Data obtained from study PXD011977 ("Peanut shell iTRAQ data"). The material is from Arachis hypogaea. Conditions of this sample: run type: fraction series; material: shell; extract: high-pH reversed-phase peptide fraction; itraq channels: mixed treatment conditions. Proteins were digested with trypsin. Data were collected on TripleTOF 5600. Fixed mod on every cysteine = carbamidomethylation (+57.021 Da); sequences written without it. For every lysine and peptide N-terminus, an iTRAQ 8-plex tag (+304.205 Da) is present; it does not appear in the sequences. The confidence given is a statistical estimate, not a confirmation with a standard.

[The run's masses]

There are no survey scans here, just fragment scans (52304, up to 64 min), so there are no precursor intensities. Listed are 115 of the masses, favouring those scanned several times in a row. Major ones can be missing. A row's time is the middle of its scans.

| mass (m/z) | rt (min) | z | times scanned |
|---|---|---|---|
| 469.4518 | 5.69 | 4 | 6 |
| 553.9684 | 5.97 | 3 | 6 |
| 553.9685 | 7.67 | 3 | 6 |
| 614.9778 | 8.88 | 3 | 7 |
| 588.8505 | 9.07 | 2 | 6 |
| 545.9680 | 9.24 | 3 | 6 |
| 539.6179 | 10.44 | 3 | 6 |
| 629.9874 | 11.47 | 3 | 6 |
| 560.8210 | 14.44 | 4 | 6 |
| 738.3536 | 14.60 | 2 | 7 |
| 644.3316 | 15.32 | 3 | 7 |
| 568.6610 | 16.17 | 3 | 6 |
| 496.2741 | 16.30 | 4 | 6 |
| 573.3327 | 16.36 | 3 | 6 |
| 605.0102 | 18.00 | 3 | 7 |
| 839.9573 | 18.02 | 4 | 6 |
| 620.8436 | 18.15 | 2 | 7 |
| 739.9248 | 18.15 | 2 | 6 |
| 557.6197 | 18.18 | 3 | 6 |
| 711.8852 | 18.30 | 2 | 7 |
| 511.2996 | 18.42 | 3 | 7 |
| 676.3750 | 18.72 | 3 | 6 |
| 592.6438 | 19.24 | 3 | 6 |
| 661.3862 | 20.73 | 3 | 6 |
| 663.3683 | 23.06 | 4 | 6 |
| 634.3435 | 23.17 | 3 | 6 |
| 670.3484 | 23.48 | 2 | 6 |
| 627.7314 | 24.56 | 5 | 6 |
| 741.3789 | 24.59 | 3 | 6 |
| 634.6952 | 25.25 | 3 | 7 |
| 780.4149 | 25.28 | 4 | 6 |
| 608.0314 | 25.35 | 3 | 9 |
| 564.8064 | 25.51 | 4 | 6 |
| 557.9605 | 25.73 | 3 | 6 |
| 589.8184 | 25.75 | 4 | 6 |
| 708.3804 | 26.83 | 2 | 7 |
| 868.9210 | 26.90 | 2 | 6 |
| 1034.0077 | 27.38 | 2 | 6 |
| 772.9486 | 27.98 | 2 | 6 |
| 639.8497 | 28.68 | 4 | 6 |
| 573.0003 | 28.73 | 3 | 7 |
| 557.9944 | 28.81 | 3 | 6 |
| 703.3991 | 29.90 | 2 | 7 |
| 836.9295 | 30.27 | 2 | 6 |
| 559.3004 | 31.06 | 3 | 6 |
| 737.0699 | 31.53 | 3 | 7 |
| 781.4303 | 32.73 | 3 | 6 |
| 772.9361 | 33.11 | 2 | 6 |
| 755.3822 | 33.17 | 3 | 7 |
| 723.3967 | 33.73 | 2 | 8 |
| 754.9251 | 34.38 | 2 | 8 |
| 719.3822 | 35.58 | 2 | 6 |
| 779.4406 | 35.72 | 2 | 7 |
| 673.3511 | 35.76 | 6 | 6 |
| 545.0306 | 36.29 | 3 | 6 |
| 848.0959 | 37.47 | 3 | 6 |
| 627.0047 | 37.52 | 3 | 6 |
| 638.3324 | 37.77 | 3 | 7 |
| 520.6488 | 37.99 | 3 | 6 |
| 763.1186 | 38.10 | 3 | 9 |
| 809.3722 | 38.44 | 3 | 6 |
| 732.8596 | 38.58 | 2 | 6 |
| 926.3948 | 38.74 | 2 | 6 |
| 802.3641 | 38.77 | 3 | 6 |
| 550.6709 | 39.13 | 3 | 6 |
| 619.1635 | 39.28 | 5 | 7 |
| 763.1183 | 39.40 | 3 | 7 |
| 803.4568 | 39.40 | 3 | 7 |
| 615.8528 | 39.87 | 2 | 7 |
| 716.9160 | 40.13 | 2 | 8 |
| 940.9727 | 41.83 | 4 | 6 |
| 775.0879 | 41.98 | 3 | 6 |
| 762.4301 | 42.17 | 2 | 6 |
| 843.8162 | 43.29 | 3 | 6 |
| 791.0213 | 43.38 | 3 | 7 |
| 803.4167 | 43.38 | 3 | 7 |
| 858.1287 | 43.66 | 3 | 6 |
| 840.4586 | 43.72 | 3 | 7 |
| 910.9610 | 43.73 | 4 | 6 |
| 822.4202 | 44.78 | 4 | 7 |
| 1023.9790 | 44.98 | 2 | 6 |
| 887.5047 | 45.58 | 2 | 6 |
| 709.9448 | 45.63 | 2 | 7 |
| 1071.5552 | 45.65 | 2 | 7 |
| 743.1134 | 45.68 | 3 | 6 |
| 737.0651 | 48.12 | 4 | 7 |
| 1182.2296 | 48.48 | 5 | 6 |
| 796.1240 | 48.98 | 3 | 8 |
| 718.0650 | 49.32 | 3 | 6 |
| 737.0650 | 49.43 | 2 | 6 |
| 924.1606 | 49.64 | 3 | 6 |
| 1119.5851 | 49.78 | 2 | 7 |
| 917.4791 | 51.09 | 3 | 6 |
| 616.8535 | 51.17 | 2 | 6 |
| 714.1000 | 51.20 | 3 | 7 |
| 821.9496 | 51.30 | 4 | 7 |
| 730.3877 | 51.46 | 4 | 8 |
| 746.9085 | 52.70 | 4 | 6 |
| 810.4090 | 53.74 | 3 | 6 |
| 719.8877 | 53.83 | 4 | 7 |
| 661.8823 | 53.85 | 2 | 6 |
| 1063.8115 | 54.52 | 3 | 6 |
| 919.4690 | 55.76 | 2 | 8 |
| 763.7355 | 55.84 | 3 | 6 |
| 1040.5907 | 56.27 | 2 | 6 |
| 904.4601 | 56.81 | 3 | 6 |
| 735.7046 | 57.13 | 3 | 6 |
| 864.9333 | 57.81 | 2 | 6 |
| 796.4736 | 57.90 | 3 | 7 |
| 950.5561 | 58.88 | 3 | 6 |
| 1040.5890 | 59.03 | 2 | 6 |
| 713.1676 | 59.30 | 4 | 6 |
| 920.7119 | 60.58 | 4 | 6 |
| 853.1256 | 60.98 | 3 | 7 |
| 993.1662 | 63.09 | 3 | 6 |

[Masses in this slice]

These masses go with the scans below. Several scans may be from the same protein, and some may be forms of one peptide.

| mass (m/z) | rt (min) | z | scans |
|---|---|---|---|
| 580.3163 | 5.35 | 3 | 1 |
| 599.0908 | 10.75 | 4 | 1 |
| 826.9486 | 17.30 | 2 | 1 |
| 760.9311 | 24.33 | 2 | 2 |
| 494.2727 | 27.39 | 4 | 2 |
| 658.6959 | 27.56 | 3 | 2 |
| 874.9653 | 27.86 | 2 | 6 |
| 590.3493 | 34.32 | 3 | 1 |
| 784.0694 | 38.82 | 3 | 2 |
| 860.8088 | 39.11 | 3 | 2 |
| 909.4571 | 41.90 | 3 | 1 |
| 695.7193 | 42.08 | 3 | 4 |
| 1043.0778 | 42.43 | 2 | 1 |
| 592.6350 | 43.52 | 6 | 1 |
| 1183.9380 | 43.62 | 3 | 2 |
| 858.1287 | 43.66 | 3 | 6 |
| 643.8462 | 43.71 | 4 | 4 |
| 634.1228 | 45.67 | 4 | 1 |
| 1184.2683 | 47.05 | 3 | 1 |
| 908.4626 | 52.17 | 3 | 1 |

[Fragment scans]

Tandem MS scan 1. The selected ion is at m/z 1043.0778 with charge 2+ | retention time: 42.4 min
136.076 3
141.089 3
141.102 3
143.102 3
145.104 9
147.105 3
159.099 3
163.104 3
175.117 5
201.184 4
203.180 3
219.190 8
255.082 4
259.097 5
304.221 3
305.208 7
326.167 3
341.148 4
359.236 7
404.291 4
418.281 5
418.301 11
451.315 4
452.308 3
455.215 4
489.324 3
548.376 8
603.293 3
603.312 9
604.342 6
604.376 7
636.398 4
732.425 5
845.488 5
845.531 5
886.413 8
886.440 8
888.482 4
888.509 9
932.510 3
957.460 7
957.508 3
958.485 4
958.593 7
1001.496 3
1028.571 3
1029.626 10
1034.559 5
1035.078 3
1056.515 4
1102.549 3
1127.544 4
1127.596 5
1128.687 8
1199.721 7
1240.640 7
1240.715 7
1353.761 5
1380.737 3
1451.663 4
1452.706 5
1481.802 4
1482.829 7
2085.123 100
Fragment assignments: 175.117 y1 +R, 359.236 y3 +AL, 603.312 y5 +ED, 886.440 y8 +PAD, 957.460 y9 +A, 1056.515 y10 +V, 1240.640 y12 +LA, 1353.761 y13 +I, 1481.802 y14 +Q, 418.301 b1 +L, 732.425 b4 +ADQ, 845.488 b5 +I, 958.593 b6 +L, 1029.626 b7 +A, 1128.687 b8 +V, 1199.721 b9 +A, 1482.829 b12 +PAD, 1034.559 p-NH3 2+
Putative IDs:
#1 LADQILAVAPADEDALR | 99%
Source protein: Signal recognition particle subunit SRP72 (Ahy_A03g010195, A0A445DLY7)

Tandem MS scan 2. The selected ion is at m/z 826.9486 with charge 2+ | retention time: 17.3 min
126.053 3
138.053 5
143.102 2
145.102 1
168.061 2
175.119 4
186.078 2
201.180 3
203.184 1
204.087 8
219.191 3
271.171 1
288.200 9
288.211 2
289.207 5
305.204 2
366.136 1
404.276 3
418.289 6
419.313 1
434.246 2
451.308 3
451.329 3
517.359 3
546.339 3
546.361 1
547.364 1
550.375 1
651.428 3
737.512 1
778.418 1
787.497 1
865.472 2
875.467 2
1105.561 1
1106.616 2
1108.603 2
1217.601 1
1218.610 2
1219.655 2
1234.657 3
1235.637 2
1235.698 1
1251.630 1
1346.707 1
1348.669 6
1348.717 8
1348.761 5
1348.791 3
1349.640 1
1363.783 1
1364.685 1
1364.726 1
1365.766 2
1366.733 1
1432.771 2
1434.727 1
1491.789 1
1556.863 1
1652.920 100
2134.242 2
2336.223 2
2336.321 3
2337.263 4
Fragment assignments: 175.119 y1 +R, 875.467 y8, 1219.655 y12, 778.418 b5, 865.472 b6 +S
Putative IDs:
#1 EGSTVSVMGVVQR | 70%
Source protein: Ubiquitin-specific protease family C19-related protein (Ahy_A09g046736, A0A445BQN1), if the peptide is right

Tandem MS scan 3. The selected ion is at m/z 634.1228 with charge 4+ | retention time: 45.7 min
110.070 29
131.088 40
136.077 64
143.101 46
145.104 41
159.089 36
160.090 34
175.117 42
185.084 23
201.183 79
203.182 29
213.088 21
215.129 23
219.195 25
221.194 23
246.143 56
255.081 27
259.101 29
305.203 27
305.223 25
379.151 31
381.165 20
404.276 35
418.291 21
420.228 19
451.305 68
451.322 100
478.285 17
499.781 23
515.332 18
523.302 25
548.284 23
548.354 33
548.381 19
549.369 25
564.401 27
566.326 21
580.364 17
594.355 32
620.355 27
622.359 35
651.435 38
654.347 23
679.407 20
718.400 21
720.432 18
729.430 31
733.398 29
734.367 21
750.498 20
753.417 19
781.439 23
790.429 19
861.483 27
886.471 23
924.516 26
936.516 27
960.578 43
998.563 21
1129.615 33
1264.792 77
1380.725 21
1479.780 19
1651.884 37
Fragment assignments: 451.322 y1 +K, 564.401 y2 +L, 651.435 y3 +S, 750.498 y4 +V, 418.291 b1 +I, 620.355 b3 +SD, 861.483 b5 +IQ, 998.563 b6 +H, 499.781 b6 2+, 1129.615 b7 +M, 1380.725 b10-H2O, 1479.780 b11-H2O, 1651.884 b13-H2O, 110.070 H immonium
Putative IDs:
#1 ISDIQHMPATVATLVSLK selected as M+1 | 99%
Source protein: Signal recognition particle subunit SRP72 (Ahy_A03g010195, A0A445DLY7)

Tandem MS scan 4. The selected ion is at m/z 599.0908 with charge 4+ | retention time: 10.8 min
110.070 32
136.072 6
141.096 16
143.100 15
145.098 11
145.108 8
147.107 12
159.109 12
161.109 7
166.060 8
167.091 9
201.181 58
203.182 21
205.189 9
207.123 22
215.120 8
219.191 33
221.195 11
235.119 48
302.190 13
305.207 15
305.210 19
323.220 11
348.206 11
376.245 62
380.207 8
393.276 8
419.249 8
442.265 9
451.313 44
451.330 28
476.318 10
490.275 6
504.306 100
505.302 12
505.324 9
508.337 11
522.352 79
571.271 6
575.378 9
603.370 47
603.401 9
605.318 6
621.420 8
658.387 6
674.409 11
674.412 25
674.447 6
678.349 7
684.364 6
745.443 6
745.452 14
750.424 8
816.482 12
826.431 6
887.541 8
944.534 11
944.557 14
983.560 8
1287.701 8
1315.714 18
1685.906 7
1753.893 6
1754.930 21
Fragment assignments: 451.313 y1 +K, 522.352 y2 +A, 621.420 y3 +V, 376.245 b1 +A, 504.306 b2 +Q, 603.370 b3 +V, 674.412 b4 +A, 745.452 b5 +A, 816.482 b6 +A, 887.541 b7 +A, 944.557 b8 +G, 1315.714 b11 +HPH, 750.424 b13 2+ +IA, 1685.906 b15 +AD, 505.324 y2-NH3, 1754.930 b16-H2O, 476.318 a2, 575.378 a3, 207.123 internal-HP-CO, 235.119 internal-HP, 490.275 internal-PHIAA, 110.070 H immonium, 305.210 intact tag
Putative IDs:
#1 AQVAAAAGHPHIAADSVAK | 99%
Source protein: Signal recognition particle subunit SRP72 (Ahy_A03g010195, A0A445DLY7)

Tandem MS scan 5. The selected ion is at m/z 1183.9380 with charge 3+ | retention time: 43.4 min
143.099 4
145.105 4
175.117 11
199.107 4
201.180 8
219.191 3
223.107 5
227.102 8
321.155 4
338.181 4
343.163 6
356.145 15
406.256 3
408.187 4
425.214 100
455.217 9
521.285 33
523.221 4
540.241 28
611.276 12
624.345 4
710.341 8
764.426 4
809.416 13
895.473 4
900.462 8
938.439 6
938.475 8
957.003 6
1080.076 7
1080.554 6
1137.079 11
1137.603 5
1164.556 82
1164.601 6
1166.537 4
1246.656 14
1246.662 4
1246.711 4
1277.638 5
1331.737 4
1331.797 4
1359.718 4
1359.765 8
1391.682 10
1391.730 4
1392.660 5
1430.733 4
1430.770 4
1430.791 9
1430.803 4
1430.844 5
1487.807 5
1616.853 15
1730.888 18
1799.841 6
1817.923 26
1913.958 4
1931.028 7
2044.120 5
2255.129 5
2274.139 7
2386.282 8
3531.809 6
Fragment assignments: 175.117 y1 +R, 338.181 y2 +Y, 425.214 y3 +S, 540.241 y4 +N[+0.9840], 611.276 y5 +A, 710.341 y6 +V, 809.416 y7 +V, 938.475 y8 +E, 1164.556 y10 +PE, 1277.638 y11 +L, 1391.682 y12 +N, 406.256 b1 +T, 521.285 b2 +D, 764.426 b4 +SR, 1246.662 b9, 1359.765 b10 +L, 1430.791 b11 +A, 1487.807 b12 +G, 1616.853 b13 +E, 1730.888 b14 +N, 1817.923 b15 +S, 1931.028 b16 +I, 2044.120 b17 +I, 1080.076 b18 2+ +D, 1137.079 b19 2+ +N, 2386.282 b20 +L, 321.155 y2-NH3, 408.187 y3-NH3, 523.221 y4-NH3, 900.462 b15-H2O 2+, 1913.958 b16-NH3, 957.003 b16-H2O 2+, 2255.129 b19-H2O, 199.107 internal-PE-CO, 227.102 internal-PE, 343.163 internal-IDN, 356.145 internal-PEE, 455.217 internal-PEEV
Putative IDs:
#1 TDSRPSIANLAGENSIIDNLPEEVVAN[+0.9840]SYR | 99%
Source protein: Iso-Ara h3 (Q0GM57)

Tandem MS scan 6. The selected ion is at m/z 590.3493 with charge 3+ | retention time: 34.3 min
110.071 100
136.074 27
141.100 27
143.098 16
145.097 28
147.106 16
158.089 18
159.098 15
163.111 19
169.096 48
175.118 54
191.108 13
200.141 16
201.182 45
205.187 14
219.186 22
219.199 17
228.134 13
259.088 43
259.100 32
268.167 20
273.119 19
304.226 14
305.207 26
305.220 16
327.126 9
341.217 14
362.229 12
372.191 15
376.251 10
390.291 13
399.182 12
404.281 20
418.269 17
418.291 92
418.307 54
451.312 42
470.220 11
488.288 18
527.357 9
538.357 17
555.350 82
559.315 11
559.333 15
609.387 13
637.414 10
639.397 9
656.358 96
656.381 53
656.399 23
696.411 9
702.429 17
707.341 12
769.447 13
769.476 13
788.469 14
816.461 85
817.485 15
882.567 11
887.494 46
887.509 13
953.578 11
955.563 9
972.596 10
Fragment assignments: 175.118 y1 +R, 488.288 y4 +VVD, 559.315 y5 +A, 656.381 y6 +P, 769.447 y7 +L, 953.578 y9 +AL, 418.291 b1 +L, 555.350 b2 +H, 702.429 b3 +F, 816.461 b4 +N, 887.509 b5 +A, 158.089 y1-NH3, 273.119 y2-NH3, 372.191 y3-NH3, 527.357 a2, 788.469 a4, 110.071 H immonium
Putative IDs:
#1 LHFNALLPAVVDR | 99%
Source protein: TOG domain-containing protein (Ahy_B06g081942, A0A444YMG4)

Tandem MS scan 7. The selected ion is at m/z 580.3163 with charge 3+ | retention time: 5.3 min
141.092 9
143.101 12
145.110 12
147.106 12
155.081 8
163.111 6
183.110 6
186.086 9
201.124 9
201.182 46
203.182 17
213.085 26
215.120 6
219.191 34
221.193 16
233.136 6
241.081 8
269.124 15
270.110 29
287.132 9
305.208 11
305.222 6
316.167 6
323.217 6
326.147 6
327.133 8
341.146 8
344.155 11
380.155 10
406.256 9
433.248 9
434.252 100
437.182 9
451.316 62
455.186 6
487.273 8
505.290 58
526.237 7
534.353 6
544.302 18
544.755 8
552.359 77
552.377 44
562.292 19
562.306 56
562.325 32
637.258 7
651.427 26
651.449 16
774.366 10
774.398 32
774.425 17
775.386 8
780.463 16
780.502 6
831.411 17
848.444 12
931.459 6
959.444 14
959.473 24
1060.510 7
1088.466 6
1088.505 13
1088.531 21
Fragment assignments: 451.316 y1 +K, 552.359 y2 +T, 651.427 y3 +V, 780.463 y4 +E, 434.252 b1 +E, 505.290 b2 +A, 562.306 b3 +G, 774.398 b5 +PD, 831.411 b6 +G, 959.473 b7 +Q, 1088.505 b8 +E, 534.353 y2-H2O, 487.273 b2-H2O, 544.302 b3-H2O, 406.256 a1, 1060.510 a8, 155.081 internal-GP, 183.110 internal-VT-H2O, 186.086 internal-GQ, 201.124 internal-VT, 213.085 internal-PD, 305.208 intact tag
Putative IDs:
#1 EAGPDGQEVTK | 99%
Source protein: S1 motif domain-containing protein (Ahy_A10g049933, A0A445B891)

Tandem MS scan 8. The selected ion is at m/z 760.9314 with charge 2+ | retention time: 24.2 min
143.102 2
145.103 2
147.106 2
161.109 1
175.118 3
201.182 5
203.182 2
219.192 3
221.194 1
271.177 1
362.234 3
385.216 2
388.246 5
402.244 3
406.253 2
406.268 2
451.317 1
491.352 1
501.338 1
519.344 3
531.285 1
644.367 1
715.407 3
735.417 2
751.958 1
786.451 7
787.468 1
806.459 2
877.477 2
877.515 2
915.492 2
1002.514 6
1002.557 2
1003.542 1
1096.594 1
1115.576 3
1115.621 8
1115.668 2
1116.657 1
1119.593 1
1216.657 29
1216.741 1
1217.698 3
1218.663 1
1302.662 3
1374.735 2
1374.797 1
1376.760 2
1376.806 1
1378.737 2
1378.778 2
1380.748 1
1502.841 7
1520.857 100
Fragment assignments: 175.118 y1 +R, 402.244 y3 +NL, 531.285 y4 +E, 644.367 y5 +L, 715.407 y6 +A, 786.451 y7 +A, 915.492 y8 +E, 1002.514 y9 +S, 1115.621 y10 +L, 406.253 b1 +T, 519.344 b2 +L, 735.417 b4 +SE, 806.459 b5 +A, 877.477 b6 +A, 271.177 y2-NH3, 385.216 y3-NH3, 501.338 b2-H2O, 491.352 a2, 1520.857 p
Putative IDs:
#1 TLSEAALENLR | 99%
Source protein: BED-type domain-containing protein (Ahy_A01g001245, A0A445EMG9)

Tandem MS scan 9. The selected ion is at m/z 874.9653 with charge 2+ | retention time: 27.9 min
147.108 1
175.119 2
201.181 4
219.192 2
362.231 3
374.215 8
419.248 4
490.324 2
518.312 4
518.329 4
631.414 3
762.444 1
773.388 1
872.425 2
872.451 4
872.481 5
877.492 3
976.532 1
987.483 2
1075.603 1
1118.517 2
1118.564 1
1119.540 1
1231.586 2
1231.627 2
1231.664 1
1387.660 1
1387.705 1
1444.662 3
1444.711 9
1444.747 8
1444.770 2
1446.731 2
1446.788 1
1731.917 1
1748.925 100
Fragment assignments: 175.119 y1 +R, 374.215 y3 +QA, 773.388 y7, 872.451 y8 +V, 987.483 y9 +D, 1118.517 y10 +M, 1231.627 y11 +I, 1387.705 y13 +GV, 362.231 b1 +G, 419.248 b2 +G, 518.329 b3 +V, 631.414 b4 +I, 762.444 b5 +M, 877.492 b6 +D, 976.532 b7 +V, 1075.603 b8 +V, 490.324 a3, 1748.925 p
Putative IDs:
#1 GGVIMDVVNADQAR | 99%
Source protein: pyridoxal 5'-phosphate synthase (glutamine hydrolyzing) (Ahy_A10g051260, A0A444WX78)

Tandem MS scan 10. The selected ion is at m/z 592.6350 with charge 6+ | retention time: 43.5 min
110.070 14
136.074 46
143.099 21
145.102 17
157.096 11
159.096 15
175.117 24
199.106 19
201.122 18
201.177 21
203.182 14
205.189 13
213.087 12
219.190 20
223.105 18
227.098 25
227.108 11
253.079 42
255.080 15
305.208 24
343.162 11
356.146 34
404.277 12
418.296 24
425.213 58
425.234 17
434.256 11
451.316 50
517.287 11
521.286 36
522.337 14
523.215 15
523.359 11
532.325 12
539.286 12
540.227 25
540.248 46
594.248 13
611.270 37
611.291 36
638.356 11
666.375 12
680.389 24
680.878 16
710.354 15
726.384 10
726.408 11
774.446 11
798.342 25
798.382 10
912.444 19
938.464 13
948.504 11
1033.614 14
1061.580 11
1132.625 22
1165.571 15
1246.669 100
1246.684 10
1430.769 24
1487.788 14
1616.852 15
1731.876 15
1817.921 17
Fragment assignments: 175.117 y1 +R, 425.213 y3 +SY, 540.248 y4 +N[+0.9840], 611.270 y5 +A, 710.354 y6 +V, 938.464 y8 +EV, 521.286 b2 +TD, 948.504 b6, 1061.580 b7 +I, 1132.625 b8 +A, 1246.669 b9 +N, 680.389 b10 2+ +L, 1430.769 b11 +A, 1487.788 b12 +G, 1616.852 b13 +E, 1731.876 b14 +N[+0.9840], 523.215 y4-NH3, 594.248 y5-NH3, 201.122 internal-SI, 343.162 internal-IDN, 356.146 internal-PEE, 136.074 Y immonium
Putative IDs:
#1 TDSRPSIANLAGEN[+0.9840]SIIDNLPEEVVAN[+0.9840]SYR | 35%
#2 TDSRPSIANLAGENSIIDN[+0.9840]LPEEVVAN[+0.9840]SYR | 30%
#3 TDSRPSIANLAGENSIIDNLPEEVVAN[+0.9840]SYR selected as M+1 | 30%
Source protein: Iso-Ara h3 (Q0GM57)

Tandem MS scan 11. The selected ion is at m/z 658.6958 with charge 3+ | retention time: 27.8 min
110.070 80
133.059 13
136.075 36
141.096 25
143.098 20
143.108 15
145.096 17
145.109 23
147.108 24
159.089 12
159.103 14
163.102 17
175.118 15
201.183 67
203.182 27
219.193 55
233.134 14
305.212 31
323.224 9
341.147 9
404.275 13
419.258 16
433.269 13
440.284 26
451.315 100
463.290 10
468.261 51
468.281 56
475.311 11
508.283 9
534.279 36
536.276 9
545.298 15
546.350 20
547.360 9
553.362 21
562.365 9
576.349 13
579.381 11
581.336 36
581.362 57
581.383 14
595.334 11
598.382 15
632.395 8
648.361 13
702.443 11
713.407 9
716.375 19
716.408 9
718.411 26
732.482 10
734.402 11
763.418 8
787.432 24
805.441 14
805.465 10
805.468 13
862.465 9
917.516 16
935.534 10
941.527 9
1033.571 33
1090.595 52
Fragment assignments: 451.315 y1 +K, 598.382 y2 +F, 713.407 y3 +D, 941.527 y5 +VE, 468.281 b1 +Y, 581.362 b2 +L, 718.411 b3 +H, 805.441 b4 +S, 1033.571 b6 +LD, 787.432 b4-H2O, 508.283 b6-H2O 2+, 440.284 a1, 553.362 a2, 110.070 H immonium, 136.075 Y immonium, 305.212 intact tag
Putative IDs:
#1 YLHSLDVEDFK | 99%
Source protein: NAP1-related protein (Ahy_B04g073274, A0A444ZQ09)

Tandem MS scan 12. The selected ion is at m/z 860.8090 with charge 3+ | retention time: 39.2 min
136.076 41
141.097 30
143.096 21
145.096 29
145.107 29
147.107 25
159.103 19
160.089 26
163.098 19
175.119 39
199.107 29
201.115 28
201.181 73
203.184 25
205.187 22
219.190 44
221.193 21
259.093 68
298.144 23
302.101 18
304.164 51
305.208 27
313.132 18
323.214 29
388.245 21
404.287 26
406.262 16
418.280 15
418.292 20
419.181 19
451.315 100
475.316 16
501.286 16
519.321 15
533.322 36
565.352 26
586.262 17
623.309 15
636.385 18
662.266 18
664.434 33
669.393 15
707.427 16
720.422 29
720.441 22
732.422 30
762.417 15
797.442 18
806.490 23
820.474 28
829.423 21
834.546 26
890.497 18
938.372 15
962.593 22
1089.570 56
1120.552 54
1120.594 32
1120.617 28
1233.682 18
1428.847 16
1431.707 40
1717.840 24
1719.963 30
Fragment assignments: 451.315 y1 +K, 565.352 y2 +N, 664.434 y3 +V, 834.546 y5 +GI, 962.593 y6 +Q, 406.262 b1 +T, 720.422 b4 +LSN, 1120.594 b8, 1233.682 b9 +L
Putative IDs:
#1 TLSNVADDLLNSAQGIVNK | 90%
Source protein: BED-type domain-containing protein (Ahy_A01g001245, A0A445EMG9)

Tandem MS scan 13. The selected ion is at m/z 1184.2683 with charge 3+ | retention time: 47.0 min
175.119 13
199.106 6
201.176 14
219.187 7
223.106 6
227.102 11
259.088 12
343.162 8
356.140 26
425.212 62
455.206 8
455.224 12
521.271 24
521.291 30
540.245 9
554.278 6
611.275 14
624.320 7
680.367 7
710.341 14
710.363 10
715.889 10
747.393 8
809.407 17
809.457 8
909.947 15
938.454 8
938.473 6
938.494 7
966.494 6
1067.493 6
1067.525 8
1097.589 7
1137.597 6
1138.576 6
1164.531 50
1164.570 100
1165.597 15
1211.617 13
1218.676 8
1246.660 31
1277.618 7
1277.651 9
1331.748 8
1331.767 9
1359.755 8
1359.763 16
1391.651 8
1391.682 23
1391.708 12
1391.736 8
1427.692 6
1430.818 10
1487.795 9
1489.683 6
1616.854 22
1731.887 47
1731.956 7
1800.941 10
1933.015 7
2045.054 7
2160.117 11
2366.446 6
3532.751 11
Relative to scan 5, the neutral mass is about 0.99 Da heavier. Recurring here: that scan's y4, y5, y6, y7, y8, y10, y11 and y12. Moved by the same mass, divided by the ion's charge: that scan's b14 to 1731.887, b19 2+ to 1137.597.
Fragment assignments: 175.119 y1 +R, 425.212 y3 +SY, 540.245 y4 +N[+0.9840], 611.275 y5 +A, 710.341 y6 +V, 809.407 y7 +V, 938.454 y8 +E, 1067.493 y9 +E, 1164.570 y10 +P, 1277.651 y11 +L, 1391.682 y12 +N, 521.291 b2 +TD, 1246.660 b9, 1359.755 b10 +L, 680.367 b10 2+, 1430.818 b11 +A, 715.889 b11 2+, 1487.795 b12 +G, 1616.854 b13 +E, 1731.887 b14 +N[+0.9840], 909.947 b15 2+ +S, 966.494 b16 2+ +I, 2045.054 b17 +I, 2160.117 b18 +D, 1137.597 b19 2+ +N, 1489.683 y13-NH3, 747.393 b4-NH3, 1218.676 a9, 1331.748 a10, 199.106 internal-PE-CO, 227.102 internal-PE, 343.162 internal-IDN, 554.278 internal-PEEVV
Putative IDs:
#1 TDSRPSIANLAGEN[+0.9840]SIIDNLPEEVVAN[+0.9840]SYR | 95%
Source protein: Iso-Ara h3 (Q0GM57)

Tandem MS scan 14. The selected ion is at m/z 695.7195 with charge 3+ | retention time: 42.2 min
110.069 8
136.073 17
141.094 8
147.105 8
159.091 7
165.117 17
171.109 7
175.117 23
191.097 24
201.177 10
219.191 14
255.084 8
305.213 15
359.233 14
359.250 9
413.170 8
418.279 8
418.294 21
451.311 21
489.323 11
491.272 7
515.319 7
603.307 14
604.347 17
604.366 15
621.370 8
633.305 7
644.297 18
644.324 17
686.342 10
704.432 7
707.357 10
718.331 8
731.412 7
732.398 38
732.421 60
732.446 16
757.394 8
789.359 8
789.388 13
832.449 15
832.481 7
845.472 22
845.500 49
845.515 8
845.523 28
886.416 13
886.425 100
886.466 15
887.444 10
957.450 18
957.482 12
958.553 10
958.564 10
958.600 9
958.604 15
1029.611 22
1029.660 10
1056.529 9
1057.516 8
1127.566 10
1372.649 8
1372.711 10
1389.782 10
Same neutral mass as scan 1, in a different charge state and at about the same time. The peaks in common include scan 1's b5, b6, b7, y1, y5, y8, y9 and y10.
Fragment assignments: 175.117 y1 +R, 603.307 y5, 718.331 y6 +D, 789.388 y7 +A, 886.425 y8 +P, 957.450 y9 +A, 1056.529 y10 +V, 1127.566 y11 +A, 418.294 b1 +L, 604.366 b3 +AD, 732.421 b4 +Q, 845.500 b5 +I, 958.600 b6 +L, 1029.611 b7 +A, 732.398 y14-H2O 2+, 305.213 intact tag
Putative IDs:
#1 LADQILAVAPADEDALR | 99%
Source protein: Signal recognition particle subunit SRP72 (Ahy_A03g010195, A0A445DLY7)

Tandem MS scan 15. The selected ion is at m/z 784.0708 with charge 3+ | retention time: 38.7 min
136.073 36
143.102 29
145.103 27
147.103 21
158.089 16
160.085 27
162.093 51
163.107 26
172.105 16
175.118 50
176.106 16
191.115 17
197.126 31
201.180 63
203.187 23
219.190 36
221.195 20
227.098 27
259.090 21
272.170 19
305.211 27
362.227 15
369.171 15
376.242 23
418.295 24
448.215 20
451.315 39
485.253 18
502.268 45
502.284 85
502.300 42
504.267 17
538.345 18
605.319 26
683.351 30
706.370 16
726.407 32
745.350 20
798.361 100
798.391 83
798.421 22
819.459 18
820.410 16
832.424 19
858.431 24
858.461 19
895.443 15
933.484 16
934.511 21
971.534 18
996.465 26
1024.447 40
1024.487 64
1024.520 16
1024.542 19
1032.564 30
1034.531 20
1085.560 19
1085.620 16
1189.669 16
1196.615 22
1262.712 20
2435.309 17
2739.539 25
Fragment assignments: none made
Putative IDs: unidentified

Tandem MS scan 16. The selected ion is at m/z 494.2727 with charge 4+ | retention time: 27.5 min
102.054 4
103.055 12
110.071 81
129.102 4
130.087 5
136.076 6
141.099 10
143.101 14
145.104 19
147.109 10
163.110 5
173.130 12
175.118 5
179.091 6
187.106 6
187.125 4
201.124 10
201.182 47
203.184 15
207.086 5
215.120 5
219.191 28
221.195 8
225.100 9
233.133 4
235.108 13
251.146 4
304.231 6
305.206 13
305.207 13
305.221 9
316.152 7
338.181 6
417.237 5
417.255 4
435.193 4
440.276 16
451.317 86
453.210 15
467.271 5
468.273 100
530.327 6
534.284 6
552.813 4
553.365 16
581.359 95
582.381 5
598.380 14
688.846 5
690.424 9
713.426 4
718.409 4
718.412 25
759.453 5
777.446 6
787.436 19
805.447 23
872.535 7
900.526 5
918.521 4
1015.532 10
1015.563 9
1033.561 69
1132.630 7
The same neutral mass as scan 11, in a different charge state and at about the same time. The peaks in common include that scan's b1, b2, b3, b4, b6, y1 and y2.
Fragment assignments: 451.317 y1 +K, 598.380 y2 +F, 713.426 y3 +D, 468.273 b1 +Y, 581.359 b2 +L, 718.412 b3 +H, 805.447 b4 +S, 918.521 b5 +L, 1033.561 b6 +D, 1132.630 b7 +V, 688.846 b9 2+ +ED, 787.436 b4-H2O, 900.526 b5-H2O, 1015.563 b6-H2O, 440.276 a1, 553.365 a2, 690.424 a3, 201.124 internal-SL, 338.181 internal-LHS, 453.210 internal-HSLD, 102.054 E immonium, 110.071 H immonium, 136.076 Y immonium
Putative IDs:
#1 YLHSLDVEDFK | 99%
Source protein: NAP1-related protein (Ahy_B04g073274, A0A444ZQ09)

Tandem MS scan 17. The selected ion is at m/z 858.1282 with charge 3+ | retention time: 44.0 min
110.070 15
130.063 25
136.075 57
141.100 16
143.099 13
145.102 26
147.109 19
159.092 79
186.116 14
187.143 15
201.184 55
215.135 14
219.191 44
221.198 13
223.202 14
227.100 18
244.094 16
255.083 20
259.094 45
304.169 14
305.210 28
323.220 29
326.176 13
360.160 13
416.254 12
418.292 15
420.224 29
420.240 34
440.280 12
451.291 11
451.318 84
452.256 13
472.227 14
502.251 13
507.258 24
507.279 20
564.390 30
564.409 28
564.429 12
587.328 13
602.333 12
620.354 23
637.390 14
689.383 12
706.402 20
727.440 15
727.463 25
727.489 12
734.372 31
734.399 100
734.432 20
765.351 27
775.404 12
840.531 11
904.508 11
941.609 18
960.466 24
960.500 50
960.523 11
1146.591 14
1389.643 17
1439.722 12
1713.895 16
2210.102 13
Fragment assignments: 451.318 y1 +K, 564.409 y2 +I, 727.463 y3 +Y, 941.609 y5 +TL, 420.240 b1 +D, 507.279 b2 +S, 620.354 b3 +L, 734.399 b4 +N, 960.500 b6 +PE, 1146.591 b7 +W, 1389.643 b9 +NE, 602.333 b3-H2O, 706.402 a4, 136.075 Y immonium, 159.092 W immonium, 305.210 intact tag
Putative IDs:
#1 DSLNPEWNEELTLYIK | 99%
Source protein: C2 domain-containing protein (Ahy_A04g020162, A0A445DHA9)

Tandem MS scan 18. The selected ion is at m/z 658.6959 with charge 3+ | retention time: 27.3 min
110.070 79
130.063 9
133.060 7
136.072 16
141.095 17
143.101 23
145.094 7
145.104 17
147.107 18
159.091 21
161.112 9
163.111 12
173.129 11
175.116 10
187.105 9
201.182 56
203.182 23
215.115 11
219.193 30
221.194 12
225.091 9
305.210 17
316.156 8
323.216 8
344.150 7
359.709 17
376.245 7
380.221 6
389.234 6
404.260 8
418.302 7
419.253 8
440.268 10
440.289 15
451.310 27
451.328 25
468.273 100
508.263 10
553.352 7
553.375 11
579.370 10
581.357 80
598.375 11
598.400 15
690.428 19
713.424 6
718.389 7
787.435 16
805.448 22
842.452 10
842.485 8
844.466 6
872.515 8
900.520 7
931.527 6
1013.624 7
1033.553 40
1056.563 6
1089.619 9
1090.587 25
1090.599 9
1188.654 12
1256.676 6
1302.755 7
The same precursor as scan 11 and at about the same time. The peaks in common include scan 11's b1, b2, b4, b6, y1, y2 and y3.
Fragment assignments: 451.310 y1 +K, 598.375 y2 +F, 713.424 y3 +D, 842.452 y4 +E, 1056.563 y6 +DV, 1256.676 y8 +SL, 468.273 b1 +Y, 581.357 b2 +L, 359.709 b3 2+ +H, 805.448 b4 +S, 1033.553 b6 +LD, 787.435 b4-H2O, 900.520 b5-H2O, 440.289 a1, 553.375 a2, 690.428 a3, 110.070 H immonium, 305.210 intact tag
Putative IDs:
#1 YLHSLDVEDFK | 99%
Source protein: NAP1-related protein (Ahy_B04g073274, A0A444ZQ09)

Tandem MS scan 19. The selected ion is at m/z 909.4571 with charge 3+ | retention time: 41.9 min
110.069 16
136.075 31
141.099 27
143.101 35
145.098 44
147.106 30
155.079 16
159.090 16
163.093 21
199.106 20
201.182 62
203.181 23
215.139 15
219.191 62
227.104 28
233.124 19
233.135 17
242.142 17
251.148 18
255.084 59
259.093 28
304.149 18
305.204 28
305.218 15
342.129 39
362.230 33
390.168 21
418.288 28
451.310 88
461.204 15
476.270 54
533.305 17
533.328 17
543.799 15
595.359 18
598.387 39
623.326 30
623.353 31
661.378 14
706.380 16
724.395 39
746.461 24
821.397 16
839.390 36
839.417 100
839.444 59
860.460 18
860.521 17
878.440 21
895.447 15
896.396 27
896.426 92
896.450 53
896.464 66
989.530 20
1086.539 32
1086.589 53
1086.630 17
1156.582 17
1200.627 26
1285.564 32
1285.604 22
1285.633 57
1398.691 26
Fragment assignments: 451.310 y1 +K, 598.387 y2 +F, 989.530 y5 +EDF, 1086.589 y6 +P, 543.799 y6 2+, 1200.627 y7 +N, 362.230 b1 +G, 476.270 b2 +N, 623.353 b3 +F, 724.395 b4 +T, 839.417 b5 +D, 896.450 b6 +G, 1285.604 b9 +PYE, 1398.691 b10 +I, 706.380 b4-H2O, 821.397 b5-H2O, 878.440 b6-H2O, 595.359 a3, 342.129 internal-PED, 390.168 internal-PYE, 136.075 Y immonium
Putative IDs:
#1 GNFTDGPYEIQNPEDFFK | 99%
Source protein: Lysosomal beta A mannosidase (Ahy_B06g081053, A0A444YK12)

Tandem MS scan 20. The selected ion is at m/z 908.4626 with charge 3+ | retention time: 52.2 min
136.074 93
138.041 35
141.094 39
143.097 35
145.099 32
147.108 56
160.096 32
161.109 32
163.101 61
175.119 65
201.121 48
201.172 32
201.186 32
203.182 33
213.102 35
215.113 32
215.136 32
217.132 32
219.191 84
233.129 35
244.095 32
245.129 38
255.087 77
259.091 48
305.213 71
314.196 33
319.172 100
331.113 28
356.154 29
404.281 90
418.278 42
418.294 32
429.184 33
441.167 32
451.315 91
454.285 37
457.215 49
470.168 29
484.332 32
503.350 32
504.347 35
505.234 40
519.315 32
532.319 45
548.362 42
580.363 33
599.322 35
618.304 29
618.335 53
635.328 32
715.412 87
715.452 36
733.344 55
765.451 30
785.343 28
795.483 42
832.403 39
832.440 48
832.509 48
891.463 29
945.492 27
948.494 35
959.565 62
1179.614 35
Fragment assignments: 175.119 y1 +R, 319.172 y3 +SG, 505.234 y5 +AD, 733.344 y7 +DI, 832.403 y8 +V, 945.492 y9 +I, 404.281 b1 +V, 503.350 b2 +V, 959.565 b6, 1179.614 b8 +YG, 215.113 y2-NH3, 136.074 Y immonium, 305.213 intact tag
Putative IDs:
#1 VVPDPFYGLQNEDIVDIADSGR | 90%
Source protein: Lysosomal beta A mannosidase (Ahy_B06g081053, A0A444YK12)

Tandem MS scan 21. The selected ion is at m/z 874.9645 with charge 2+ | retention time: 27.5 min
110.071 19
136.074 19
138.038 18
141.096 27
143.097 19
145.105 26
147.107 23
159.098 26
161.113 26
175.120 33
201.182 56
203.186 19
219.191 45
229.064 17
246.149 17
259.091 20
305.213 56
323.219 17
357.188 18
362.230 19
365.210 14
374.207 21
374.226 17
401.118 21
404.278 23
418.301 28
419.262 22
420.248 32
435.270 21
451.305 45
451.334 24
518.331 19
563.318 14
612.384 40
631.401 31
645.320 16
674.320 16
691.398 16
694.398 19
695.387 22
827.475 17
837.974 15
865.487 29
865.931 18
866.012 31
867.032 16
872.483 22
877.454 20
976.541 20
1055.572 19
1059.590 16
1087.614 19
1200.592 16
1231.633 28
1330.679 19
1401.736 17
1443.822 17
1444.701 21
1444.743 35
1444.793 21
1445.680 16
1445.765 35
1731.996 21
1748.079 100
The same precursor as scan 9 and at about the same time. Recurring here: that scan's b1, b3, b4, b7, y1 and y11.
Fragment assignments: 175.120 y1 +R, 674.320 y6, 1231.633 y11, 1330.679 y12 +V, 362.230 b1 +G, 419.262 b2 +G, 518.331 b3 +V, 631.401 b4 +I, 976.541 b7 +MDV, 357.188 y3-NH3, 305.213 intact tag
Putative IDs:
#1 GGVIMDVVNADQAR | 90%
Source protein: pyridoxal 5'-phosphate synthase (glutamine hydrolyzing) (Ahy_A10g051260, A0A444WX78)

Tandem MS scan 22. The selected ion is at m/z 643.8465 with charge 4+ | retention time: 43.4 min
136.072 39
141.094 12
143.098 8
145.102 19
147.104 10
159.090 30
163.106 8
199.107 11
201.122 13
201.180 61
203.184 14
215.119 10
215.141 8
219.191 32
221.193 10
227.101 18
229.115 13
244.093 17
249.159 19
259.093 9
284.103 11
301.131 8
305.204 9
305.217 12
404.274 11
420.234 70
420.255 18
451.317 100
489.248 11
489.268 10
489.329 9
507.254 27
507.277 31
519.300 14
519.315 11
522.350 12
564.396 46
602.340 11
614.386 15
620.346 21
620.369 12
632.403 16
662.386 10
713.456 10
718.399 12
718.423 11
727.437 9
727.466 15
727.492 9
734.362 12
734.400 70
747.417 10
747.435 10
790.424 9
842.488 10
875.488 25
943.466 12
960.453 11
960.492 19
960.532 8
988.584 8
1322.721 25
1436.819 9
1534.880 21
The same neutral mass as scan 17, in a different charge state. Shared peaks include that scan's b1, b2, b3, b4, b6, y1, y2 and y3.
Fragment assignments: 451.317 y1 +K, 564.396 y2 +I, 727.466 y3 +Y, 420.234 b1 +D, 507.277 b2 +S, 620.346 b3 +L, 734.400 b4 +N, 960.492 b6 +PE, 489.268 b2-H2O, 602.340 b3-H2O, 943.466 b6-NH3, 159.090 W immonium
Putative IDs:
#1 DSLNPEWNEELTLYIK | 99%
Source protein: C2 domain-containing protein (Ahy_A04g020162, A0A445DHA9)

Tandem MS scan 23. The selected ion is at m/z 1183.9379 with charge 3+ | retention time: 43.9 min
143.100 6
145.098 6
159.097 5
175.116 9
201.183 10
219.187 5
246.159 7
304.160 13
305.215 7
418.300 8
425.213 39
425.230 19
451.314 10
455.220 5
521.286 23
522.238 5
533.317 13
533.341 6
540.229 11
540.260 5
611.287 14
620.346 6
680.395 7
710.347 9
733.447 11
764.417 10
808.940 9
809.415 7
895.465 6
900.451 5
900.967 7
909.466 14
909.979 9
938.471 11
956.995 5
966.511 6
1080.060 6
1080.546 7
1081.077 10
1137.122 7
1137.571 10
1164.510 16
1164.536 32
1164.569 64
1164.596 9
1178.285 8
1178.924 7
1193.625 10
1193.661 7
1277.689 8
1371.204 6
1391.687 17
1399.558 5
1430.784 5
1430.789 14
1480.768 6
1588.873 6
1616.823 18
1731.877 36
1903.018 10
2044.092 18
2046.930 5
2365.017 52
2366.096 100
The same precursor as scan 5. Shared peaks include that scan's y1, y3, y5, y6, y7, y8, y10 and y12.
Fragment assignments: 175.116 y1 +R, 425.213 y3 +SY, 611.287 y5 +AN[+0.9840], 710.347 y6 +V, 809.415 y7 +V, 938.471 y8 +E, 1164.569 y10 +PE, 1391.687 y12 +NL, 521.286 b2 +TD, 764.417 b4 +SR, 1430.789 b11, 1616.823 b13 +GE, 808.940 b13 2+, 909.466 b15 2+ +NS, 2044.092 b17 +II, 1080.060 b18 2+ +D, 1193.625 b20 2+ +NL, 1371.204 b23 2+ +PEE, 522.238 y4-H2O, 900.451 b15-H2O 2+, 900.967 b15-NH3 2+, 956.995 b16-H2O 2+
Putative IDs:
#1 TDSRPSIANLAGENSIIDNLPEEVVAN[+0.9840]SYR | 90%
Source protein: Iso-Ara h3 (Q0GM57)

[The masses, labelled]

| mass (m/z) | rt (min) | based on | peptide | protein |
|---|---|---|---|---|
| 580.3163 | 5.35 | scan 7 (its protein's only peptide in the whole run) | EAGPDGQEVTK | S1 motif domain-containing protein (A0A445B891) (rests on one peptide) |
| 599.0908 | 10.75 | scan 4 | AQVAAAAGHPHIAADSVAK | Signal recognition particle subunit SRP72 (A0A445DLY7) |
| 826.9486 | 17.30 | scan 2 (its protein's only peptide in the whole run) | EGSTVSVMGVVQR (uncertain) | Ubiquitin-specific protease family C19-related protein (A0A445BQN1), if the peptide is right (rests on one peptide) |
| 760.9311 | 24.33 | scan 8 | TLSEAALENLR | BED-type domain-containing protein (A0A445EMG9) |
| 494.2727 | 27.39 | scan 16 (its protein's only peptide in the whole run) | YLHSLDVEDFK | NAP1-related protein (A0A444ZQ09) (rests on one peptide) |
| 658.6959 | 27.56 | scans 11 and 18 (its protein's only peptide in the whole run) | YLHSLDVEDFK | NAP1-related protein (A0A444ZQ09) (rests on one peptide) |
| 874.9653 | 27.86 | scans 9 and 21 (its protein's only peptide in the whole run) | GGVIMDVVNADQAR | pyridoxal 5'-phosphate synthase (glutamine hydrolyzing) (A0A444WX78) (rests on one peptide) |
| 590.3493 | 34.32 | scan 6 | LHFNALLPAVVDR | TOG domain-containing protein (A0A444YMG4) |
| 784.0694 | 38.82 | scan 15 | unknown | - |
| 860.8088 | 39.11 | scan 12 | TLSNVADDLLNSAQGIVNK | BED-type domain-containing protein (A0A445EMG9) |
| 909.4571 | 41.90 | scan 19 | GNFTDGPYEIQNPEDFFK | Lysosomal beta A mannosidase (A0A444YK12) |
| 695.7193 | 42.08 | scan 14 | LADQILAVAPADEDALR | Signal recognition particle subunit SRP72 (A0A445DLY7) |
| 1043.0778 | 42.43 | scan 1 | LADQILAVAPADEDALR | Signal recognition particle subunit SRP72 (A0A445DLY7) |
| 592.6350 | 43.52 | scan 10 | TDSRPSIANLAGEN[+0.9840]SIIDNLPEEVVAN[+0.9840]SYR (modification uncertain) | Iso-Ara h3 (Q0GM57) |
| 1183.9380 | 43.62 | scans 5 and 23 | TDSRPSIANLAGENSIIDNLPEEVVAN[+0.9840]SYR | Iso-Ara h3 (Q0GM57) |
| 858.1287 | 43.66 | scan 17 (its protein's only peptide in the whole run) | DSLNPEWNEELTLYIK | C2 domain-containing protein (A0A445DHA9) (rests on one peptide) |
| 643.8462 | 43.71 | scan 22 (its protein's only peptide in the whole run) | DSLNPEWNEELTLYIK | C2 domain-containing protein (A0A445DHA9) (rests on one peptide) |
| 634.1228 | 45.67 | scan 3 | ISDIQHMPATVATLVSLK selected as M+1 | Signal recognition particle subunit SRP72 (A0A445DLY7) |
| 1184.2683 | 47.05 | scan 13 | TDSRPSIANLAGEN[+0.9840]SIIDNLPEEVVAN[+0.9840]SYR | Iso-Ara h3 (Q0GM57) |
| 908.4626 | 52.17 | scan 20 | VVPDPFYGLQNEDIVDIADSGR | Lysosomal beta A mannosidase (A0A444YK12) |

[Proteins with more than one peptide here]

- Scans 1, 3, 4 and 14: 3 peptides of Signal recognition particle subunit SRP72 (Ahy_A03g010195, A0A445DLY7). These scans cover residues 42-58 and 393-429 of its 664 residues.
- Scans 8 and 12: 2 peptides of BED-type domain-containing protein (Ahy_A01g001245, A0A445EMG9). These scans cover residues 732-742 and 766-784 of its 919 residues.
- Scans 19 and 20: 2 peptides of Lysosomal beta A mannosidase (Ahy_B06g081053, A0A444YK12). These scans cover residues 60-81 and 530-547 of its 969 residues.